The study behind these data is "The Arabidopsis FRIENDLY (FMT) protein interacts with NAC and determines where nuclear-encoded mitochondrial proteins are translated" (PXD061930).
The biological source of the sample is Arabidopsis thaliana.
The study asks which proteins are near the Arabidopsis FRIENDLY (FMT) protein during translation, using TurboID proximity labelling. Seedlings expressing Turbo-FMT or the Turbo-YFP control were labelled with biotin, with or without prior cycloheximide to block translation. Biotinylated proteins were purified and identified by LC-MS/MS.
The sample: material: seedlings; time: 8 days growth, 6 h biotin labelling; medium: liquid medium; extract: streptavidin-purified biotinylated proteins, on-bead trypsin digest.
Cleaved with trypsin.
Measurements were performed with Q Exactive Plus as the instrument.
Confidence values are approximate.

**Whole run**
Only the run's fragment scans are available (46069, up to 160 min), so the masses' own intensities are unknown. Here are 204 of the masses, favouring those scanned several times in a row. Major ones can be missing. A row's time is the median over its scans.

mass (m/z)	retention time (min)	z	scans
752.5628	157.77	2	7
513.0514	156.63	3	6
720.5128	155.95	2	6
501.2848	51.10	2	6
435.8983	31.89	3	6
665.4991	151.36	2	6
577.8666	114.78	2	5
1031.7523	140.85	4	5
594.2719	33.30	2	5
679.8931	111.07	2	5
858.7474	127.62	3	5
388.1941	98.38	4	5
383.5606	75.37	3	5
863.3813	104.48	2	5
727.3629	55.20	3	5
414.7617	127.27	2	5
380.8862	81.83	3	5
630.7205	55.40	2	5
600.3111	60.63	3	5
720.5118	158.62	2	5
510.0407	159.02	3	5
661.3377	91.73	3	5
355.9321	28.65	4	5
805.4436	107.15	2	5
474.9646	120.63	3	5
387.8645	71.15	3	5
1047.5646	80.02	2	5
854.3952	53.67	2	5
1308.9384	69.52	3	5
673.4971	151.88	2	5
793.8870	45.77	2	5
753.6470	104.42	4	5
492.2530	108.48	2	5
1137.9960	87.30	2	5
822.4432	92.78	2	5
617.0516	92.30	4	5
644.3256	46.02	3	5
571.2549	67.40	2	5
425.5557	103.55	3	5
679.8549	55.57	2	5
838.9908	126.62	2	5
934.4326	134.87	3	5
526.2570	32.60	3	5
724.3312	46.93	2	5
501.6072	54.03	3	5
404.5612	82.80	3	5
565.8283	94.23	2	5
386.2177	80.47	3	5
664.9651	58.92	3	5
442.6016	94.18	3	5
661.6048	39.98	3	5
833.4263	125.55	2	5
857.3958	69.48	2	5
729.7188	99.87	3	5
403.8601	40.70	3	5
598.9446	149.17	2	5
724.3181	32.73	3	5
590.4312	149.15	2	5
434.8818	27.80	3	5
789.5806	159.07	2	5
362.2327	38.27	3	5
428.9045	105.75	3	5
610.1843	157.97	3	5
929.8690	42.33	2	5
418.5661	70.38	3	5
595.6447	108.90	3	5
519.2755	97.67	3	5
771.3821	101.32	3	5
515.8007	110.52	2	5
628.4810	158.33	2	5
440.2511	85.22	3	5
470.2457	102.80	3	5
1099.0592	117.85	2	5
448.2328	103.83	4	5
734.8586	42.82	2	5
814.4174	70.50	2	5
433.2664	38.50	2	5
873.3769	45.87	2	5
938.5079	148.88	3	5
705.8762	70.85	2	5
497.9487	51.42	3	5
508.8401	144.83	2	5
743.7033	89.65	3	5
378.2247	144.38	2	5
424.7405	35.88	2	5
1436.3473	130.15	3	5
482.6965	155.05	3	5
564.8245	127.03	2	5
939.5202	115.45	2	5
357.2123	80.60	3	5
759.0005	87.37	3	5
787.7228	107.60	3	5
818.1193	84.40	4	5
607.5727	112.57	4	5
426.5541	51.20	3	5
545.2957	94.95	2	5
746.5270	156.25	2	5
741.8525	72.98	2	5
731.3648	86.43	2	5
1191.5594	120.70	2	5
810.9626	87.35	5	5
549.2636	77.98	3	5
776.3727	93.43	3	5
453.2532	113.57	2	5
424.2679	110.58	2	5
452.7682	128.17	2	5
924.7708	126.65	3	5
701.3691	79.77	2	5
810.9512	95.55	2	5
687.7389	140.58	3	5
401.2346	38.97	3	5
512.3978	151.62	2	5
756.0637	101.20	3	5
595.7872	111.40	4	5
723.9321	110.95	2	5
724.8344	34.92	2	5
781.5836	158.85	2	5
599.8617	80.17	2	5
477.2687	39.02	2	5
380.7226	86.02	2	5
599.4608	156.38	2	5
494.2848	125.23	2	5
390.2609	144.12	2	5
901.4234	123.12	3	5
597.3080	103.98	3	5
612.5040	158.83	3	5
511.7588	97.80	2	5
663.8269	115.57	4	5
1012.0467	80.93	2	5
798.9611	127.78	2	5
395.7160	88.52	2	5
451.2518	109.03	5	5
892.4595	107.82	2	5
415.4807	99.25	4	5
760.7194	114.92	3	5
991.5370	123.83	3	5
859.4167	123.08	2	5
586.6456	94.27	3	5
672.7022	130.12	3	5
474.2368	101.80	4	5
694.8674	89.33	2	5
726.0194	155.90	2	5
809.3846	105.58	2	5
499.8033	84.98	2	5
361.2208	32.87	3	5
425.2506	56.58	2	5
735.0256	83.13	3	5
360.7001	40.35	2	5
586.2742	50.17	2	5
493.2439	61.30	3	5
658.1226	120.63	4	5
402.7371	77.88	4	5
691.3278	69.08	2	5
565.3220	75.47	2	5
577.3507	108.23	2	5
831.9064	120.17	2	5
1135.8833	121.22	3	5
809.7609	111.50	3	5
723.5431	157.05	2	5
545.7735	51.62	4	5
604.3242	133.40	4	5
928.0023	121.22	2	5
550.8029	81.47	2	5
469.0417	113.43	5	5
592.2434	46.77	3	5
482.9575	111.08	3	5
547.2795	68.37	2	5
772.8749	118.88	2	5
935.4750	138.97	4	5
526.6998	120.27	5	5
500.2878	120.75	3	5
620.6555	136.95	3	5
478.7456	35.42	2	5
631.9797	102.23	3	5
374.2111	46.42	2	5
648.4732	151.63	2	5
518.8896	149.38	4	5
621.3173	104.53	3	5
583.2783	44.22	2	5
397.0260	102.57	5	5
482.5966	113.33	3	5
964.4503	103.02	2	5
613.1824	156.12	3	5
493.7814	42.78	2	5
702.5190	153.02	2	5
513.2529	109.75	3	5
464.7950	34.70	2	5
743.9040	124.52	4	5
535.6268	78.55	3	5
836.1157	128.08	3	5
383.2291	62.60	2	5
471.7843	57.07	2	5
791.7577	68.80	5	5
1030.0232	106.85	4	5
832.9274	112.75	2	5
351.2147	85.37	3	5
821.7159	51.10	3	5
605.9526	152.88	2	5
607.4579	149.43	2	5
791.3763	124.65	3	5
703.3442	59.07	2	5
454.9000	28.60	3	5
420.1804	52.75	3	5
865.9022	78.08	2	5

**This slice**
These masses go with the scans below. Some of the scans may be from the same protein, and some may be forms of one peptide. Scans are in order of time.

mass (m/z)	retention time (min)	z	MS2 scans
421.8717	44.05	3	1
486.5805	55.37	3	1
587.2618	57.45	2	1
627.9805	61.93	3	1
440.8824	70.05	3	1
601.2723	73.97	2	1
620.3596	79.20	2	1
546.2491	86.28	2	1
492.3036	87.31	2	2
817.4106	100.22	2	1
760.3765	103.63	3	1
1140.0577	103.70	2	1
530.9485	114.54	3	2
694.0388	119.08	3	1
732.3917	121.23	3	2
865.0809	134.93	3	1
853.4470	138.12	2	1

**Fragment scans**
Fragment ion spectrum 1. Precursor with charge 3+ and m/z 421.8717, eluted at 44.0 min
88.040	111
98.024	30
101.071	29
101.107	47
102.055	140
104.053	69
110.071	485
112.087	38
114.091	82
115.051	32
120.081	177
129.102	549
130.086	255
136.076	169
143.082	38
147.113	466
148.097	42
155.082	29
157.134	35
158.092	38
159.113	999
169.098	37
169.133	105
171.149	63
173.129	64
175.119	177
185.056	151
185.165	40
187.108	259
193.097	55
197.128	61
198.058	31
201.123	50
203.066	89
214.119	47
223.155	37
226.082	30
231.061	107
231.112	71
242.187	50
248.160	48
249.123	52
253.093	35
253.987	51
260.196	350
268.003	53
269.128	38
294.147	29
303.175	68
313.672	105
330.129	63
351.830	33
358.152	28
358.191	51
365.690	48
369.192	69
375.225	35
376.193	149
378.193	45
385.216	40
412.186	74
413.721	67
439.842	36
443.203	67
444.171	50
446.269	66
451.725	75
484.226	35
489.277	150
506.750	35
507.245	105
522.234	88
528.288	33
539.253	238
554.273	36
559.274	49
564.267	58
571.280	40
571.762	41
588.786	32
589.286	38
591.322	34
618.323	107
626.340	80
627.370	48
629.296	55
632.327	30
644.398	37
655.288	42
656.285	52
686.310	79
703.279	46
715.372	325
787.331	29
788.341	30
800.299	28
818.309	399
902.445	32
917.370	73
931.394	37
Match: SVNRGDMEDIK [0.99]
From: 2-oxoglutarate dehydrogenase, mitochondrial (At3g55410, F4IWV2)
Peak annotations:
mz,ion
147.113,y1
260.196,y2
375.225,y3
539.253,y9^2
588.786,y10^2
187.108,b2
629.296,b6
129.102,y1-H2O
130.086,y1-NH3
242.187,y2-H2O
169.098,b2-H2O
159.113,a2
443.203,internal NRGD
88.040,imm(D)
101.107,imm(K)
102.055,imm(E)
104.053,imm(M)
112.087,imm(R-NH3)
589.286,y10^2+i

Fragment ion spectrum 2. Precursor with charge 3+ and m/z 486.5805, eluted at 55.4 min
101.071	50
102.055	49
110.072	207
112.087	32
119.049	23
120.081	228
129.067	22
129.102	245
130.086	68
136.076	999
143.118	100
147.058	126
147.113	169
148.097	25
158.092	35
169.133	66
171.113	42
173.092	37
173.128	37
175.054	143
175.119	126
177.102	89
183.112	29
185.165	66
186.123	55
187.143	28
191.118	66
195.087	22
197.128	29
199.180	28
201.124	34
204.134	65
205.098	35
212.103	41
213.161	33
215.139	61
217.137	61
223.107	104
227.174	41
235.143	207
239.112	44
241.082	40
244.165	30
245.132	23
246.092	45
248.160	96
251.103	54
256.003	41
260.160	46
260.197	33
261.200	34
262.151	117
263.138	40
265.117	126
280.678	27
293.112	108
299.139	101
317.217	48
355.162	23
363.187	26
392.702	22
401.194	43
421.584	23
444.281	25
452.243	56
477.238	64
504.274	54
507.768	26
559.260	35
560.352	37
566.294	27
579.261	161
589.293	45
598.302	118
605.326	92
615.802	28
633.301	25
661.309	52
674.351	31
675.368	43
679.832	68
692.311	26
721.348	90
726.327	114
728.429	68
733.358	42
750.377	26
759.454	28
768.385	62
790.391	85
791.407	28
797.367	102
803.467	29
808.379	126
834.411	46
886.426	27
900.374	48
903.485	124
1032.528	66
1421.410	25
Match: VYYELDDERKK [0.99]
From: 2-oxoglutarate dehydrogenase, mitochondrial (At3g55410, F4IWV2)
Peak annotations:
mz,ion
147.113,y1
560.352,y4
280.678,y4^2
675.368,y5
790.391,y6
903.485,y7
452.243,y7^2
1032.528,y8
598.302,y9^2
679.832,y10^2
263.138,b2
129.102,y1-H2O
130.086,y1-NH3
507.768,y8-H2O^2
589.293,y9-H2O^2
245.132,b2-H2O
235.143,a2
102.055,imm(E)
112.087,imm(R-NH3)
136.076,imm(Y)

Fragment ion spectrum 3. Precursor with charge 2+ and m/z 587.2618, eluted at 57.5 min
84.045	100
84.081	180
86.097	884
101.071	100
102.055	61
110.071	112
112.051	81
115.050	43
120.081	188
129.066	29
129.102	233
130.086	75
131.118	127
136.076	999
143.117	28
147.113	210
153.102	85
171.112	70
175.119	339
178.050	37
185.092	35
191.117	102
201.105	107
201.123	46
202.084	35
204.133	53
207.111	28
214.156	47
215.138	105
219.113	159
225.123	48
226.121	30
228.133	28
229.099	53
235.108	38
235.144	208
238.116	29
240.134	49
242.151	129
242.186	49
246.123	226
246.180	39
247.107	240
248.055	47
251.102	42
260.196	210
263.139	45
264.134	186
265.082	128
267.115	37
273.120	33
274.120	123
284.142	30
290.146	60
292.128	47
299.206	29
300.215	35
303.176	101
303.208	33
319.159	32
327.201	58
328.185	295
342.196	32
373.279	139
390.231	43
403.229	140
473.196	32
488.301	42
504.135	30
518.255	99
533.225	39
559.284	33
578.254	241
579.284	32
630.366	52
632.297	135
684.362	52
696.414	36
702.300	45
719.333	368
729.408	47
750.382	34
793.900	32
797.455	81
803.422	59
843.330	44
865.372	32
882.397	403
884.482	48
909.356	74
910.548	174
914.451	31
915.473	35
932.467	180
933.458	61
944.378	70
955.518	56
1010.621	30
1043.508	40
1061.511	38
Match: QYYSNDLDR [0.99]
From: 2-oxoglutarate dehydrogenase, mitochondrial (At3g55410, F4IWV2)
Peak annotations:
mz,ion
175.119,y1
290.146,y2
403.229,y3
518.255,y4
632.297,y5
719.333,y6
882.397,y7
292.128,b2
273.120,y2-NH3
702.300,y6-NH3
865.372,y7-NH3
274.120,b2-H2O
101.071,a1
264.134,a2
578.254,prec-H2O^2
84.045,imm(Q-NH3)
86.097,imm(L/I)
136.076,imm(Y)

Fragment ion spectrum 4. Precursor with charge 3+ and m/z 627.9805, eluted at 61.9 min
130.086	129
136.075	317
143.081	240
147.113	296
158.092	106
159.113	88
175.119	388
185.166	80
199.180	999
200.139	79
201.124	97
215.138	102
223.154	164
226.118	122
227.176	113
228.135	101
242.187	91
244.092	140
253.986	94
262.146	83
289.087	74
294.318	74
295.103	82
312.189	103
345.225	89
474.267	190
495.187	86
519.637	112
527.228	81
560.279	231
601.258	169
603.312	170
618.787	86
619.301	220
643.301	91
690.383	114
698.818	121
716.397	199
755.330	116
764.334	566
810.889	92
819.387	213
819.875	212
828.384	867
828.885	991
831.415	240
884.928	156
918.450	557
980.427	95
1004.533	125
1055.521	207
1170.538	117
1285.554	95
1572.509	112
Match: LIKDQNDHSDLEEGIR [0.99]
From: 2-oxoglutarate dehydrogenase, mitochondrial (At3g55410, F4IWV2)
Peak annotations:
mz,ion
175.119,y1
345.225,y3
474.267,y4
603.312,y5
716.397,y6
831.415,y7
918.450,y8
1055.521,y9
1170.538,y10
764.334,y13^2
828.384,y14^2
884.928,y15^2
227.176,b2
158.092,y1-NH3
755.330,y13-H2O^2
819.387,y14-H2O^2
819.875,y14-NH3^2
199.180,a2
242.187,internal IK
244.092,internal DQ
828.885,y14^2+i

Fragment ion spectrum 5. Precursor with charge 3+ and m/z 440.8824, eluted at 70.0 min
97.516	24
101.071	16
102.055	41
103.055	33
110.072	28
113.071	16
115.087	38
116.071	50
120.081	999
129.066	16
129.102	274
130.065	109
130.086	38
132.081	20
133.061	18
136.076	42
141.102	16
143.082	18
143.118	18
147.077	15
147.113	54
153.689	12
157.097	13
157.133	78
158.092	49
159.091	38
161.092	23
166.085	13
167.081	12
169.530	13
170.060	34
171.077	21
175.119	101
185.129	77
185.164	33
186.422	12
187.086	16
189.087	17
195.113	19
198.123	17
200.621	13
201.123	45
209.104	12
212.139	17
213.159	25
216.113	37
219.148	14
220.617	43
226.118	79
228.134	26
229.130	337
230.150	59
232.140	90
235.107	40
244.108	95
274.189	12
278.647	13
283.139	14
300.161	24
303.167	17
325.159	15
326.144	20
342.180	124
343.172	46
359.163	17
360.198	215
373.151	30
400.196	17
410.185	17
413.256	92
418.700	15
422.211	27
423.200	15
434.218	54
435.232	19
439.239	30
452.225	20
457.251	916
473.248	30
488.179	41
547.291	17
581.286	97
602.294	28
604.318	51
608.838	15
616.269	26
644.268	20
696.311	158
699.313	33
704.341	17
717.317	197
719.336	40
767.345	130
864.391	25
Match: TKGWEDFPQGR [0.99]
From: Methylenetetrahydrofolate reductase (NADH) 2 (MTHFR2, O80585)
Peak annotations:
mz,ion
175.119,y1
232.140,y2
360.198,y3
457.251,y4
229.130,y4^2
604.318,y5
230.150,b2
473.248,b4
602.294,b5
717.317,b6
359.163,b6^2
864.391,b7
158.092,y1-NH3
343.172,y3-NH3
439.239,y4-H2O
220.617,y4-NH3^2
212.139,b2-H2O
699.313,b6-H2O
198.123,internal PQ-CO
216.113,internal GW-CO
226.118,internal PQ
244.108,internal GW
283.139,internal PQG
373.151,internal GWE
488.179,internal GWED
101.071,imm(Q)
102.055,imm(E)
120.081,imm(F)
159.091,imm(W)

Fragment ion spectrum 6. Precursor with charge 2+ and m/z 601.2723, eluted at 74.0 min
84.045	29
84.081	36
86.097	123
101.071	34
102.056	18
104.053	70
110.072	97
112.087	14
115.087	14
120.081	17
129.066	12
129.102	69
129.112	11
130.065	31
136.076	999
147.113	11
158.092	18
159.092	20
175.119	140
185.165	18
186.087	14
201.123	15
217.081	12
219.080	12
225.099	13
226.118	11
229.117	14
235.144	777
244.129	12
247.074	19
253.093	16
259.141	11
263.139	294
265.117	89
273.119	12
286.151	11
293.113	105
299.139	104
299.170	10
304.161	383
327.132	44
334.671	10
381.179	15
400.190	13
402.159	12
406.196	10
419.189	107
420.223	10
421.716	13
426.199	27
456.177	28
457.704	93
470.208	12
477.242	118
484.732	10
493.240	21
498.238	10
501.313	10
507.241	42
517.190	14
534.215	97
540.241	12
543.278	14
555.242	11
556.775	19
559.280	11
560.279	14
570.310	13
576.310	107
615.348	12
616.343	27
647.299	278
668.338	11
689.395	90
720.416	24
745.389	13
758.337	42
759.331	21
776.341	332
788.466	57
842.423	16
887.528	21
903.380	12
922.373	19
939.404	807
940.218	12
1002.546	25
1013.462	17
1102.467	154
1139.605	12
Relative to scan 2, the neutral mass is about 256.19 Da lighter. The peaks in common include scan 2's b2. Moved by the same mass: that scan's y4 to 304.161 (y2 here), y5 to 419.189 (y3 here), y6 to 534.215 (y4 here), y7 to 647.299 (y5 here), y8 to 776.341 (y6 here).
Match: VYYELDDER [0.99]
From: 2-oxoglutarate dehydrogenase, mitochondrial (At3g55410, F4IWV2)
Peak annotations:
mz,ion
175.119,y1
304.161,y2
419.189,y3
534.215,y4
647.299,y5
776.341,y6
939.404,y7
470.208,y7^2
1102.467,y8
263.139,b2
426.199,b3
555.242,b4
158.092,y1-NH3
286.151,y2-H2O
402.159,y3-NH3
517.190,y4-NH3
758.337,y6-H2O
922.373,y7-NH3
235.144,a2
201.123,internal LD-CO
229.117,internal LD
265.117,internal YE-CO
293.113,internal YE
299.139,internal YY-CO
327.132,internal YY
406.196,internal YEL
456.177,internal YYE
84.045,imm(E-H2O)
86.097,imm(L/I)
102.056,imm(E)
112.087,imm(R-NH3)
129.112,imm(R)
136.076,imm(Y)
Probably co-isolated: MDKSTVHDVVLVGGSTR (3+), giving b2 247.074, y4 420.223, y5 477.242, y6 576.310, y7 689.395, y8 788.466, y9 887.528

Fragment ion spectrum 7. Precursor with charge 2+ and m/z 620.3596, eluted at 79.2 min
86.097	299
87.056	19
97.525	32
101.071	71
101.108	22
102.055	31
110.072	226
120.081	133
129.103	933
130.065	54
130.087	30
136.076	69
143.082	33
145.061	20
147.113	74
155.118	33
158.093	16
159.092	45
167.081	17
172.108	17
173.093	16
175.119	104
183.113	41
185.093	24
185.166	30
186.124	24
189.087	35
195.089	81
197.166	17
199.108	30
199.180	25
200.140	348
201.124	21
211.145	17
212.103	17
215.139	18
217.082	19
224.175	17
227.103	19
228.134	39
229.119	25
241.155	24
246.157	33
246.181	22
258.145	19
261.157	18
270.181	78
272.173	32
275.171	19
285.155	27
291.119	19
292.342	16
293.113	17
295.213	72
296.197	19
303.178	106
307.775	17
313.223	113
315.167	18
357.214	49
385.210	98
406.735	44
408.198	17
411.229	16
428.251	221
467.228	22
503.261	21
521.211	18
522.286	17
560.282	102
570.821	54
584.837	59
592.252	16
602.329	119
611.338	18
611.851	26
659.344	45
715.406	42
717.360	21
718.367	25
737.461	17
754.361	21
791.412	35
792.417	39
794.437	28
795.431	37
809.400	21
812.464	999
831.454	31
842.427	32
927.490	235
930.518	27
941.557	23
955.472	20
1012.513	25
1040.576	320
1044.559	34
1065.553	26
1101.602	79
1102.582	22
Match: AKLDPLGLEQR [0.99]
From: 2-oxoglutarate dehydrogenase, mitochondrial (At3g55410, F4IWV2)
Peak annotations:
mz,ion
175.119,y1
303.178,y2
602.329,y5
715.406,y6
812.464,y7
406.735,y7^2
927.490,y8
1040.576,y9
584.837,y10^2
200.140,b2
313.223,b3
428.251,b4
158.093,y1-NH3
795.431,y7-NH3
183.113,b2-NH3
295.213,b3-H2O
296.197,b3-NH3
411.229,b4-NH3
201.124,internal LD-CO
211.145,internal PL
229.119,internal LD
357.214,internal KLD
86.097,imm(L/I)
101.071,imm(Q)
101.108,imm(K)
102.055,imm(E)

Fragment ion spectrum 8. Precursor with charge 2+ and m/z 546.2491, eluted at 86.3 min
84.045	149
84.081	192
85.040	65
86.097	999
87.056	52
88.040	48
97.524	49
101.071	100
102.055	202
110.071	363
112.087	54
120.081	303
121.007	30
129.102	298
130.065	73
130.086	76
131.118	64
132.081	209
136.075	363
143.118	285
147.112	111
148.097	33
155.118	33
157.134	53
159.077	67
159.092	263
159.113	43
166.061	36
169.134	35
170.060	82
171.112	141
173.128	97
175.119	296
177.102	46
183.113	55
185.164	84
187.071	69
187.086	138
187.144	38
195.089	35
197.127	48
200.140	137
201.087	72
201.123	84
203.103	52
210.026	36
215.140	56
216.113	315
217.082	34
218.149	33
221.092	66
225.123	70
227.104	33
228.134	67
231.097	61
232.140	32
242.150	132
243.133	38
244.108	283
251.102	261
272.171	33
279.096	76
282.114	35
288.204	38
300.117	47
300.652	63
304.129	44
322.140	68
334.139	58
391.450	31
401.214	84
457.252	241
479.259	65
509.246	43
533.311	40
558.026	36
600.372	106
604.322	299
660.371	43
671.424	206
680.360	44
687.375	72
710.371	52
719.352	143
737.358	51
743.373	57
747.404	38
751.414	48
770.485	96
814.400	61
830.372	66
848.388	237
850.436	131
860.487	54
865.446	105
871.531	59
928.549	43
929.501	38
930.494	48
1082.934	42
Compared with scan 5, this peptide measures about 229.14 Da lighter. Recurring here: scan 5's y1, y2, y4 and y5. Moved by the same mass: scan 5's b4 to 244.108 (b2 here).
Match: GWEDFPQGR [0.99]
From: Methylenetetrahydrofolate reductase (NADH) 2 (MTHFR2, O80585)
Peak annotations:
mz,ion
175.119,y1
232.140,y2
457.252,y4
604.322,y5
719.352,y6
848.388,y7
244.108,b2
830.372,y7-H2O
216.113,a2
84.045,imm(E-H2O)
88.040,imm(D)
101.071,imm(Q)
102.055,imm(E)
112.087,imm(R-NH3)
120.081,imm(F)
159.092,imm(W)

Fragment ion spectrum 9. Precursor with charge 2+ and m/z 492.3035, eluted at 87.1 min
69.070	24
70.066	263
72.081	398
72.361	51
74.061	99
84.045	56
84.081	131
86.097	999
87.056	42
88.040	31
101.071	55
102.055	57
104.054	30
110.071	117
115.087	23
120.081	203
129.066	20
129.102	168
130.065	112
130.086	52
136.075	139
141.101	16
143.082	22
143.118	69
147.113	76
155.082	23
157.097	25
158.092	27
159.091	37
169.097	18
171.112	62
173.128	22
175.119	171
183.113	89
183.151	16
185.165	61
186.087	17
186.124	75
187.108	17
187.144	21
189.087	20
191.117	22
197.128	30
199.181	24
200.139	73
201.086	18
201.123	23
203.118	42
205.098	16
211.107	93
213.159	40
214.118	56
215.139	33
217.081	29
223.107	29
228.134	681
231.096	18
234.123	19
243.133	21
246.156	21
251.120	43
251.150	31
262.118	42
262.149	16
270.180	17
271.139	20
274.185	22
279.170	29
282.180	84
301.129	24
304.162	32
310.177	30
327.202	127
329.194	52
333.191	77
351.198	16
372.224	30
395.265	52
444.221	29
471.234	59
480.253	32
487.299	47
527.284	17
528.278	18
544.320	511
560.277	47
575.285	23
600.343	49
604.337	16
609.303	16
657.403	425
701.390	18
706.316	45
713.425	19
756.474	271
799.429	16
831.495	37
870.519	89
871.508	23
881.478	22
Match: LNVLGNVVR [0.99]
From: 2-oxoglutarate dehydrogenase, mitochondrial (At3g55410, F4IWV2)
Peak annotations:
mz,ion
175.119,y1
274.185,y2
487.299,y4
544.320,y5
657.403,y6
756.474,y7
870.519,y8
228.134,b2
327.202,b3
158.092,y1-NH3
211.107,b2-NH3
310.177,b3-NH3
200.139,a2
143.118,internal LG-CO
171.112,internal LG
185.165,internal VL-CO
186.124,internal NV-CO
213.159,internal VL
214.118,internal NV
270.180,internal VLG
271.139,internal GNV
72.081,imm(V)
86.097,imm(L/I)
87.056,imm(N)

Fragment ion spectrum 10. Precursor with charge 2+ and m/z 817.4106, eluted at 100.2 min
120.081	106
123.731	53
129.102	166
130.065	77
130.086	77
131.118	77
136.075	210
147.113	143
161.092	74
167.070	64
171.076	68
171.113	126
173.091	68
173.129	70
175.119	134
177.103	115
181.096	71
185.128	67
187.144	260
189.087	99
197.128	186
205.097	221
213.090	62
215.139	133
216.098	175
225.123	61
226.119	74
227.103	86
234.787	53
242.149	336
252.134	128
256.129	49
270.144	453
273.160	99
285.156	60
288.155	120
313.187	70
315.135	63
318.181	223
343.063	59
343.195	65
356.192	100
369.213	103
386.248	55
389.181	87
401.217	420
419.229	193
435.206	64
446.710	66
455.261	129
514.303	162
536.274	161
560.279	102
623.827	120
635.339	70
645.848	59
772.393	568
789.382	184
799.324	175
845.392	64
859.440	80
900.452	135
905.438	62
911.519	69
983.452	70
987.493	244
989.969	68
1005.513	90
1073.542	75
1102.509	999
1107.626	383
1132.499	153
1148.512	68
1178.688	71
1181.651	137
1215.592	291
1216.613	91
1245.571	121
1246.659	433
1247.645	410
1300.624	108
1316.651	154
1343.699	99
Match: GFLTIN[+0.9840]SQPSVNAER [0.99]
From: Methylenetetrahydrofolate reductase (NADH) 2 (MTHFR2, O80585)
Peak annotations:
mz,ion
175.119,y1
772.393,y7
900.452,y8
987.493,y9
1102.509,y10
1215.592,y11
1316.651,y12
205.097,b2
318.181,b3
419.229,b4
401.217,b4-H2O
514.303,b5-H2O
177.103,a2
285.156,internal VNA
120.081,imm(F)

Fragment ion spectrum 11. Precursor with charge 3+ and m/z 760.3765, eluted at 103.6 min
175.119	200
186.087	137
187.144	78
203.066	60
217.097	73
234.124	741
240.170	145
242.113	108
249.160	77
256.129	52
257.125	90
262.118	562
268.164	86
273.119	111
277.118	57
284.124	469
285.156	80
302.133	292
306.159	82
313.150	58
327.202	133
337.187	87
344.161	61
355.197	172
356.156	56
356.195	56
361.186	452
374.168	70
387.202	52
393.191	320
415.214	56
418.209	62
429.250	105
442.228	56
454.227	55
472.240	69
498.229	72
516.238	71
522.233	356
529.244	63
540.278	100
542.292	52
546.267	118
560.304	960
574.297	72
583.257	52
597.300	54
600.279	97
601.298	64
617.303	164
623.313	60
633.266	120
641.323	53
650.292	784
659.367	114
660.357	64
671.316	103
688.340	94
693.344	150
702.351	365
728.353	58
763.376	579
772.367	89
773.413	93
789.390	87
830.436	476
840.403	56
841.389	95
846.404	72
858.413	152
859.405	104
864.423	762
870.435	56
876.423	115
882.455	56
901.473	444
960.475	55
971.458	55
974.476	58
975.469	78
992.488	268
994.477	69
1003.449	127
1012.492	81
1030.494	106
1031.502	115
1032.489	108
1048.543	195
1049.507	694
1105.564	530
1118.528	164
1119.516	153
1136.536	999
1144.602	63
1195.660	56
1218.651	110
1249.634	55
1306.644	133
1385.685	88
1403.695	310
Match: NFVGQAATSPGISGQTIQESMR [0.99]
From: 2-oxoglutarate dehydrogenase, mitochondrial (At3g55410, F4IWV2)
Peak annotations:
mz,ion
175.119,y1
306.159,y2
393.191,y3
522.233,y4
650.292,y5
763.376,y6
864.423,y7
992.488,y8
1049.507,y9
1136.536,y10
1306.644,y12
1403.695,y13
702.351,y13^2
262.118,b2
361.186,b3
418.209,b4
546.267,b5
617.303,b6
688.340,b7
789.390,b8
876.423,b9
1030.494,b11
633.266,y5-NH3
974.476,y8-H2O
1031.502,y9-H2O
1118.528,y10-H2O
1119.516,y10-NH3
1385.685,y13-H2O
693.344,y13-H2O^2
344.161,b3-NH3
529.244,b5-NH3
600.279,b6-NH3
671.316,b7-NH3
772.367,b8-NH3
858.413,b9-H2O
1012.492,b11-H2O
234.124,a2
186.087,internal GQ
242.113,internal SPG
257.125,internal GQA
268.164,internal PGI
273.119,internal SGQ
285.156,internal VGQ
355.197,internal SPGI
356.195,internal VGQA
374.168,internal SGQT
472.240,internal TIQE
540.278,internal PGISGQ

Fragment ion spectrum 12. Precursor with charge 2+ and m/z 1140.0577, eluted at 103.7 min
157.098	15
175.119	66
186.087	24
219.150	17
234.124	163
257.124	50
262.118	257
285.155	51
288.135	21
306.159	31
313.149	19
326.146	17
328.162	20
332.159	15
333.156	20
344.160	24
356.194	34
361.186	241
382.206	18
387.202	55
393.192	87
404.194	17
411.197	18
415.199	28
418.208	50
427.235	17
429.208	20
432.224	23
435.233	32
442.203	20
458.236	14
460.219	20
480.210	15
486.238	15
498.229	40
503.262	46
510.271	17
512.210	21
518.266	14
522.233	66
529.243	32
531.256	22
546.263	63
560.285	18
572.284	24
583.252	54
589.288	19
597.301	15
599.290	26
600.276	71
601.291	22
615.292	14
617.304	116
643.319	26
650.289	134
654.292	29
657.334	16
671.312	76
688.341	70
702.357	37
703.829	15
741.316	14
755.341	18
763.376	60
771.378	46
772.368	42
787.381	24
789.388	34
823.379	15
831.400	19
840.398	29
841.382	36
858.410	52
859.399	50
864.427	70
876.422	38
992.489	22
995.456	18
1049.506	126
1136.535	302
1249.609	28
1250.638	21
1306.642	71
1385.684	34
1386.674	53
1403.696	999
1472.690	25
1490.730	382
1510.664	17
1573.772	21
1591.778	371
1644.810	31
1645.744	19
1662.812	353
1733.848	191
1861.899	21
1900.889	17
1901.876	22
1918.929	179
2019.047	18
The same neutral mass as scan 11, at another charge and at about the same time. Recurring here: scan 11's y6, y7, y8, y9, y10, y12, y13 and y13^2.
Match: NFVGQAATSPGISGQTIQESMR [0.99]
From: 2-oxoglutarate dehydrogenase, mitochondrial (At3g55410, F4IWV2)
Peak annotations:
mz,ion
175.119,y1
306.159,y2
393.192,y3
522.233,y4
650.289,y5
763.376,y6
864.427,y7
992.489,y8
1049.506,y9
1136.535,y10
1249.609,y11
1306.642,y12
1403.696,y13
702.357,y13^2
1490.730,y14
1591.778,y15
1662.812,y16
1733.848,y17
1861.899,y18
1918.929,y19
262.118,b2
361.186,b3
418.208,b4
546.263,b5
617.304,b6
688.341,b7
789.388,b8
876.422,b9
1385.684,y13-H2O
1386.674,y13-NH3
1573.772,y15-H2O
787.381,y15-H2O^2
1644.810,y16-H2O
344.160,b3-NH3
529.243,b5-NH3
599.290,b6-H2O
600.276,b6-NH3
671.312,b7-NH3
771.378,b8-H2O
772.368,b8-NH3
858.410,b9-H2O
859.399,b9-NH3
234.124,a2
157.098,internal VG
186.087,internal GQ
257.124,internal GQA
285.155,internal VGQ
328.162,internal GQAA
356.194,internal VGQA
432.224,internal FVGQ

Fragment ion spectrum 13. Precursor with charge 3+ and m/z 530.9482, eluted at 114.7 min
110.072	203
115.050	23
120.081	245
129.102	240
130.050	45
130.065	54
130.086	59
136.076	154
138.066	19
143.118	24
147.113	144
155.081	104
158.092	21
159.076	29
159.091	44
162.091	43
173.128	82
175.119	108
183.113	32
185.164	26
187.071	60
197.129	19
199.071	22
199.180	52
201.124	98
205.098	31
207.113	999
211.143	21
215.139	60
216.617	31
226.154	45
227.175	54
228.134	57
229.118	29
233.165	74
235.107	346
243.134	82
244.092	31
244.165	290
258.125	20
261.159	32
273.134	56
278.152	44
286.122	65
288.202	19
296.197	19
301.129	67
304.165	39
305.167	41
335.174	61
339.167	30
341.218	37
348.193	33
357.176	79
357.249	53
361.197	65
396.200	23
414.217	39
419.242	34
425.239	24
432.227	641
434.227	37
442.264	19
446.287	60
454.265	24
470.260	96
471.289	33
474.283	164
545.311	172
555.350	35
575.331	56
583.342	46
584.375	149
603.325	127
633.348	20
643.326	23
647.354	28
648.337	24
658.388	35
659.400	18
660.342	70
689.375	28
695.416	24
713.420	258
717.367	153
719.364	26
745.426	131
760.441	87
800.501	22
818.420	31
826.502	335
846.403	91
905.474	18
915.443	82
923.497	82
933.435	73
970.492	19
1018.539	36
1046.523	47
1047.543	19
Match: RFGLEGGESLIPGMK [0.99]
From: 2-oxoglutarate dehydrogenase, mitochondrial (At3g55410, F4IWV2)
Peak annotations:
mz,ion
147.113,y1
278.152,y2
335.174,y3
432.227,y4
216.617,y4^2
545.311,y5
658.388,y6
745.426,y7
361.197,b3
474.283,b4
603.325,b5
660.342,b6
717.367,b7
846.403,b8
933.435,b9
1046.523,b10
129.102,y1-H2O
130.086,y1-NH3
414.217,y4-H2O
970.492,y10-H2O
648.337,b13-H2O^2
446.287,a4
575.331,a5
689.375,a7
818.420,a8
244.092,internal EGG
286.122,internal PGM
357.176,internal GLEG
120.081,imm(F)

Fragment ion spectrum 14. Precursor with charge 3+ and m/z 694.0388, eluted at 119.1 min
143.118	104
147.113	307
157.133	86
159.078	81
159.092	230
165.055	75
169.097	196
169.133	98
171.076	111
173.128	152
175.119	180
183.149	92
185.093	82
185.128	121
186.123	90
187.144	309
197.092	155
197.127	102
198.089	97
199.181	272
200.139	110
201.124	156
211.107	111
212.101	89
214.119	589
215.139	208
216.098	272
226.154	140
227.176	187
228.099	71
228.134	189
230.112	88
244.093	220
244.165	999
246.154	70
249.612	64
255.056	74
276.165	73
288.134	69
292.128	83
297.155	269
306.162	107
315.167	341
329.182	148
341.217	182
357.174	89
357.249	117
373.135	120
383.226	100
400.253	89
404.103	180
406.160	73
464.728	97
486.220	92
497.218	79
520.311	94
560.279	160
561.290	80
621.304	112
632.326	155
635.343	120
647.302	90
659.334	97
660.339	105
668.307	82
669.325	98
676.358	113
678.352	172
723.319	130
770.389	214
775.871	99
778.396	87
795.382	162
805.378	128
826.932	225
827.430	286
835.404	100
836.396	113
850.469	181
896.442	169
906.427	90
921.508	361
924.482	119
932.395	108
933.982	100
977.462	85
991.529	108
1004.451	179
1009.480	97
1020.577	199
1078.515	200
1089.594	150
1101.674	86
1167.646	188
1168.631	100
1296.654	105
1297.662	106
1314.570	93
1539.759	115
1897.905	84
Match: VNTILNEEFVASKDYLPK [0.99]
From: 2-oxoglutarate dehydrogenase, mitochondrial (At3g55410, F4IWV2)
Peak annotations:
mz,ion
147.113,y1
244.165,y2
357.249,y3
520.311,y4
635.343,y5
850.469,y7
921.508,y8
1020.577,y9
1167.646,y10
1539.759,y13
770.389,y13^2
826.932,y14^2
933.982,y16^2
214.119,b2
315.167,b3
226.154,y2-H2O
197.092,b2-NH3
297.155,b3-H2O
896.442,b8-NH3
186.123,a2
329.182,internal NTI
341.217,internal ILN
357.174,internal LNE
373.135,internal NEE
406.160,internal EEF
486.220,internal LNEE
827.430,y14^2+i

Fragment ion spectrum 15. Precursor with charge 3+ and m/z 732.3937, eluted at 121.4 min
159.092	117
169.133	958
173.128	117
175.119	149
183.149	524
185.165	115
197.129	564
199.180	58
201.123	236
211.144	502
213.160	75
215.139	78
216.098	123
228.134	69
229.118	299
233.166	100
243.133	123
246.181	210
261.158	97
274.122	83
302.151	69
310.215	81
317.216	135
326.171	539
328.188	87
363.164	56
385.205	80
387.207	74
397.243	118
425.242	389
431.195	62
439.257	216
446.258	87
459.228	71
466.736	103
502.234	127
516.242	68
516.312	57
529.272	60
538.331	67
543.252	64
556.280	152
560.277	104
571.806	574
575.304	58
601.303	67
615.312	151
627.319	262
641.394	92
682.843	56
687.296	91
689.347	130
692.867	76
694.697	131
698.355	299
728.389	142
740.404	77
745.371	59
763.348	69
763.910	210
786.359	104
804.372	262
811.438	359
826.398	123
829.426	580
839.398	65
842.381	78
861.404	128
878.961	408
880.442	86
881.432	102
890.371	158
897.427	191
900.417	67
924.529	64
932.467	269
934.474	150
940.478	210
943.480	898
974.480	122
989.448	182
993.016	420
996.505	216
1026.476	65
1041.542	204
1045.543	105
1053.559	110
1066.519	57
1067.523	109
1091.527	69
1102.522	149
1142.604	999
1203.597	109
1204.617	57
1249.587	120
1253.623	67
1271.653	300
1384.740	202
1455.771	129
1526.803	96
Match: IPVEVMAALEPIKDNEEAVK [0.99]
From: Methylenetetrahydrofolate reductase (NADH) 2 (MTHFR2, O80585)
Peak annotations:
mz,ion
246.181,y2
317.216,y3
446.258,y4
575.304,y5
689.347,y6
804.372,y7
932.467,y8
466.736,y8^2
1045.543,y9
1142.604,y10
571.806,y10^2
1271.653,y11
1384.740,y12
692.867,y12^2
1455.771,y13
728.389,y13^2
1526.803,y14
763.910,y14^2
829.426,y15^2
878.961,y16^2
943.480,y17^2
993.016,y18^2
1041.542,y19^2
694.697,y19^3
211.144,b2
310.215,b3
439.257,b4
538.331,b5
740.404,b7
811.438,b8
924.529,b9
1053.559,b10
786.359,y7-H2O
1253.623,y11-H2O
627.319,y11-H2O^2
934.474,y17-H2O^2
183.149,a2
169.133,internal PV-CO
197.129,internal PV
201.123,internal VE-CO
215.139,internal LE-CO
229.118,internal VE
243.133,internal LE
274.122,internal MAA
302.151,internal VMA
326.171,internal PVE
328.188,internal VEV
385.205,internal AALE
387.207,internal MAAL
425.242,internal PVEV
431.195,internal EVMA
459.228,internal VEVM
556.280,internal PVEVM

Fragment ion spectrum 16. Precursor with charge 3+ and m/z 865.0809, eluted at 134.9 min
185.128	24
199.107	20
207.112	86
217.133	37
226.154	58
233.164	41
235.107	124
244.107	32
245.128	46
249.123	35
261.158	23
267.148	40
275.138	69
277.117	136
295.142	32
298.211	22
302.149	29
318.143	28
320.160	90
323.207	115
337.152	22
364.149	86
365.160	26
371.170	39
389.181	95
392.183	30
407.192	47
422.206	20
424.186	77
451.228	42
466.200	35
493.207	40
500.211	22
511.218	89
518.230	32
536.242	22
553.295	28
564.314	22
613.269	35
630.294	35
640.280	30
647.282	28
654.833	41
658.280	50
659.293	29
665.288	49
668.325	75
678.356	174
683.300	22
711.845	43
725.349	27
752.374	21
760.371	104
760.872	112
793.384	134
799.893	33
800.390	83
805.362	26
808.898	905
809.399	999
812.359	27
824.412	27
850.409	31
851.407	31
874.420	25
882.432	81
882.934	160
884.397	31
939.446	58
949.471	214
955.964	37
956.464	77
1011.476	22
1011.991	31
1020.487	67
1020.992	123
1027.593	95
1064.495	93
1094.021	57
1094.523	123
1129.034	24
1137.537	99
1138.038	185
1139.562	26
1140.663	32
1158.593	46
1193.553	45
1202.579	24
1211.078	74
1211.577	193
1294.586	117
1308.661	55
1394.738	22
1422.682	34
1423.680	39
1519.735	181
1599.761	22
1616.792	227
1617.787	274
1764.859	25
Match: TAFSFEFFPPKTEDGVDNLFER [0.99]
From: Methylenetetrahydrofolate reductase (NADH) 2 (MTHFR2, O80585)
Peak annotations:
mz,ion
451.228,y3
564.314,y4
678.356,y5
793.384,y6
949.471,y8
1064.495,y9
1294.586,y11
1422.682,y12
711.845,y12^2
1519.735,y13
760.371,y13^2
1616.792,y14
808.898,y14^2
882.432,y15^2
955.964,y16^2
1020.487,y17^2
1094.021,y18^2
1137.537,y19^2
1211.078,y20^2
320.160,b3
407.192,b4
683.300,b6
1599.761,y14-NH3
799.893,y14-H2O^2
800.390,y14-NH3^2
1011.476,y17-H2O^2
1129.034,y19-NH3^2
302.149,b3-H2O
389.181,b4-H2O
665.288,b6-H2O
812.359,b7-H2O
207.112,internal FS-CO
217.133,internal FP-CO
226.154,internal PK
233.164,internal LF-CO
235.107,internal FS
245.128,internal FP
249.123,internal FE-CO
261.158,internal LF
267.148,internal FF-CO
277.117,internal FE
295.142,internal FF
323.207,internal PPK
364.149,internal SFE
424.186,internal FEF
511.218,internal FSFE
553.295,internal PPKTE
668.325,internal PPKTED
760.872,y13^2+i
809.399,y14^2+i
882.934,y15^2+i
956.464,y16^2+i
1020.992,y17^2+i
1094.523,y18^2+i
1138.038,y19^2+i
1211.577,y20^2+i
1423.680,y12+i
1617.787,y14+i

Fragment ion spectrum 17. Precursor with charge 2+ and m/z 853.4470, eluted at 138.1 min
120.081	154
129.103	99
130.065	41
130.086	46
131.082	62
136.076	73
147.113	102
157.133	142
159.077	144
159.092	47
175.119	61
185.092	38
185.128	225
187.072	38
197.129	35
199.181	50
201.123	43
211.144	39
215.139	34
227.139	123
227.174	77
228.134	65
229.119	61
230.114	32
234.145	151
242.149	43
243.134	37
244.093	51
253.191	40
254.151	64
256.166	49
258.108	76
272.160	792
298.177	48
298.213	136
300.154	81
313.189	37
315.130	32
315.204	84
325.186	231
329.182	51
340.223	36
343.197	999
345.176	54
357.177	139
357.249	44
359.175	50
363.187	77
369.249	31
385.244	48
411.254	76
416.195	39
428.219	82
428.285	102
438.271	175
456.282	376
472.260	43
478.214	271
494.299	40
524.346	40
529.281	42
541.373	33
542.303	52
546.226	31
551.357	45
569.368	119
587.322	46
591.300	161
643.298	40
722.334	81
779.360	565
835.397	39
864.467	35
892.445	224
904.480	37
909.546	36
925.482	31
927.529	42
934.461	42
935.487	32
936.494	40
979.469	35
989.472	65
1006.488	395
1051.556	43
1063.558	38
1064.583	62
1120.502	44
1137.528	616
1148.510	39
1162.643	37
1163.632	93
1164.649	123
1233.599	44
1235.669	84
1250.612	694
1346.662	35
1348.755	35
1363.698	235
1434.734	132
Match: SALAILMNLGMIDESK [0.99]
From: Methylenetetrahydrofolate reductase (NADH) 2 (MTHFR2, O80585)
Peak annotations:
mz,ion
147.113,y1
234.145,y2
363.187,y3
478.214,y4
591.300,y5
722.334,y6
779.360,y7
892.445,y8
1006.488,y9
1137.528,y10
1250.612,y11
1363.698,y12
1434.734,y13
159.077,b2
272.160,b3
343.197,b4
456.282,b5
569.368,b6
927.529,b9
129.103,y1-H2O
130.086,y1-NH3
345.176,y3-H2O
1120.502,y10-NH3
1346.662,y12-NH3
254.151,b3-H2O
325.186,b4-H2O
438.271,b5-H2O
551.357,b6-H2O
131.082,a2
315.204,a4
428.285,a5
541.373,a6
157.133,internal AL-CO
185.128,internal AL
199.181,internal IL-CO
201.123,internal ID-CO
227.174,internal IL
228.134,internal NL
229.119,internal ID
256.166,internal ALA
298.213,internal LAI
359.175,internal LMN
369.249,internal ALAI
416.195,internal MNLG
472.260,internal ILMN

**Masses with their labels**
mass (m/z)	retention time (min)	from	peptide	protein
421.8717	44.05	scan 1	SVNRGDMEDIK	2-oxoglutarate dehydrogenase, mitochondrial (F4IWV2)
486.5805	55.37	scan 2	VYYELDDERKK	2-oxoglutarate dehydrogenase, mitochondrial (F4IWV2)
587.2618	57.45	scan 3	QYYSNDLDR	2-oxoglutarate dehydrogenase, mitochondrial (F4IWV2)
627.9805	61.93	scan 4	LIKDQNDHSDLEEGIR	2-oxoglutarate dehydrogenase, mitochondrial (F4IWV2)
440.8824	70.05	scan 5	TKGWEDFPQGR	MTHFR2
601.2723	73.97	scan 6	VYYELDDER	2-oxoglutarate dehydrogenase, mitochondrial (F4IWV2)
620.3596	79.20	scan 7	AKLDPLGLEQR	2-oxoglutarate dehydrogenase, mitochondrial (F4IWV2)
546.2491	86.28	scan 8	GWEDFPQGR	MTHFR2
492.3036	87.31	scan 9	LNVLGNVVR	2-oxoglutarate dehydrogenase, mitochondrial (F4IWV2)
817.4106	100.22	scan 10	GFLTIN[+0.9840]SQPSVNAER	MTHFR2
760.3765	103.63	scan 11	NFVGQAATSPGISGQTIQESMR	2-oxoglutarate dehydrogenase, mitochondrial (F4IWV2)
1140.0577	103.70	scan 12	NFVGQAATSPGISGQTIQESMR	2-oxoglutarate dehydrogenase, mitochondrial (F4IWV2)
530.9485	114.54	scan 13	RFGLEGGESLIPGMK	2-oxoglutarate dehydrogenase, mitochondrial (F4IWV2)
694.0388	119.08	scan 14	VNTILNEEFVASKDYLPK	2-oxoglutarate dehydrogenase, mitochondrial (F4IWV2)
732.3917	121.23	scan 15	IPVEVMAALEPIKDNEEAVK	MTHFR2
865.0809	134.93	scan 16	TAFSFEFFPPKTEDGVDNLFER	MTHFR2
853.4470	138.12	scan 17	SALAILMNLGMIDESK	MTHFR2

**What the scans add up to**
- Scans 1, 2, 3, 4, 6, 7, 9, 11, 12, 13 and 14: 10 peptides of 2-oxoglutarate dehydrogenase, mitochondrial (At3g55410, F4IWV2). These scans cover residues 99-120, 136-146, 262-276, 300-308, 380-388, 550-567, 877-892, 901-911 and 971-981 of its 1017 residues.
- Scans 5, 8, 10, 15, 16 and 17: 6 peptides of Methylenetetrahydrofolate reductase (NADH) 2 (MTHFR2, O80585). These scans cover residues 16-37, 241-260, 292-307, 343-353 and 435-449 of its 594 residues.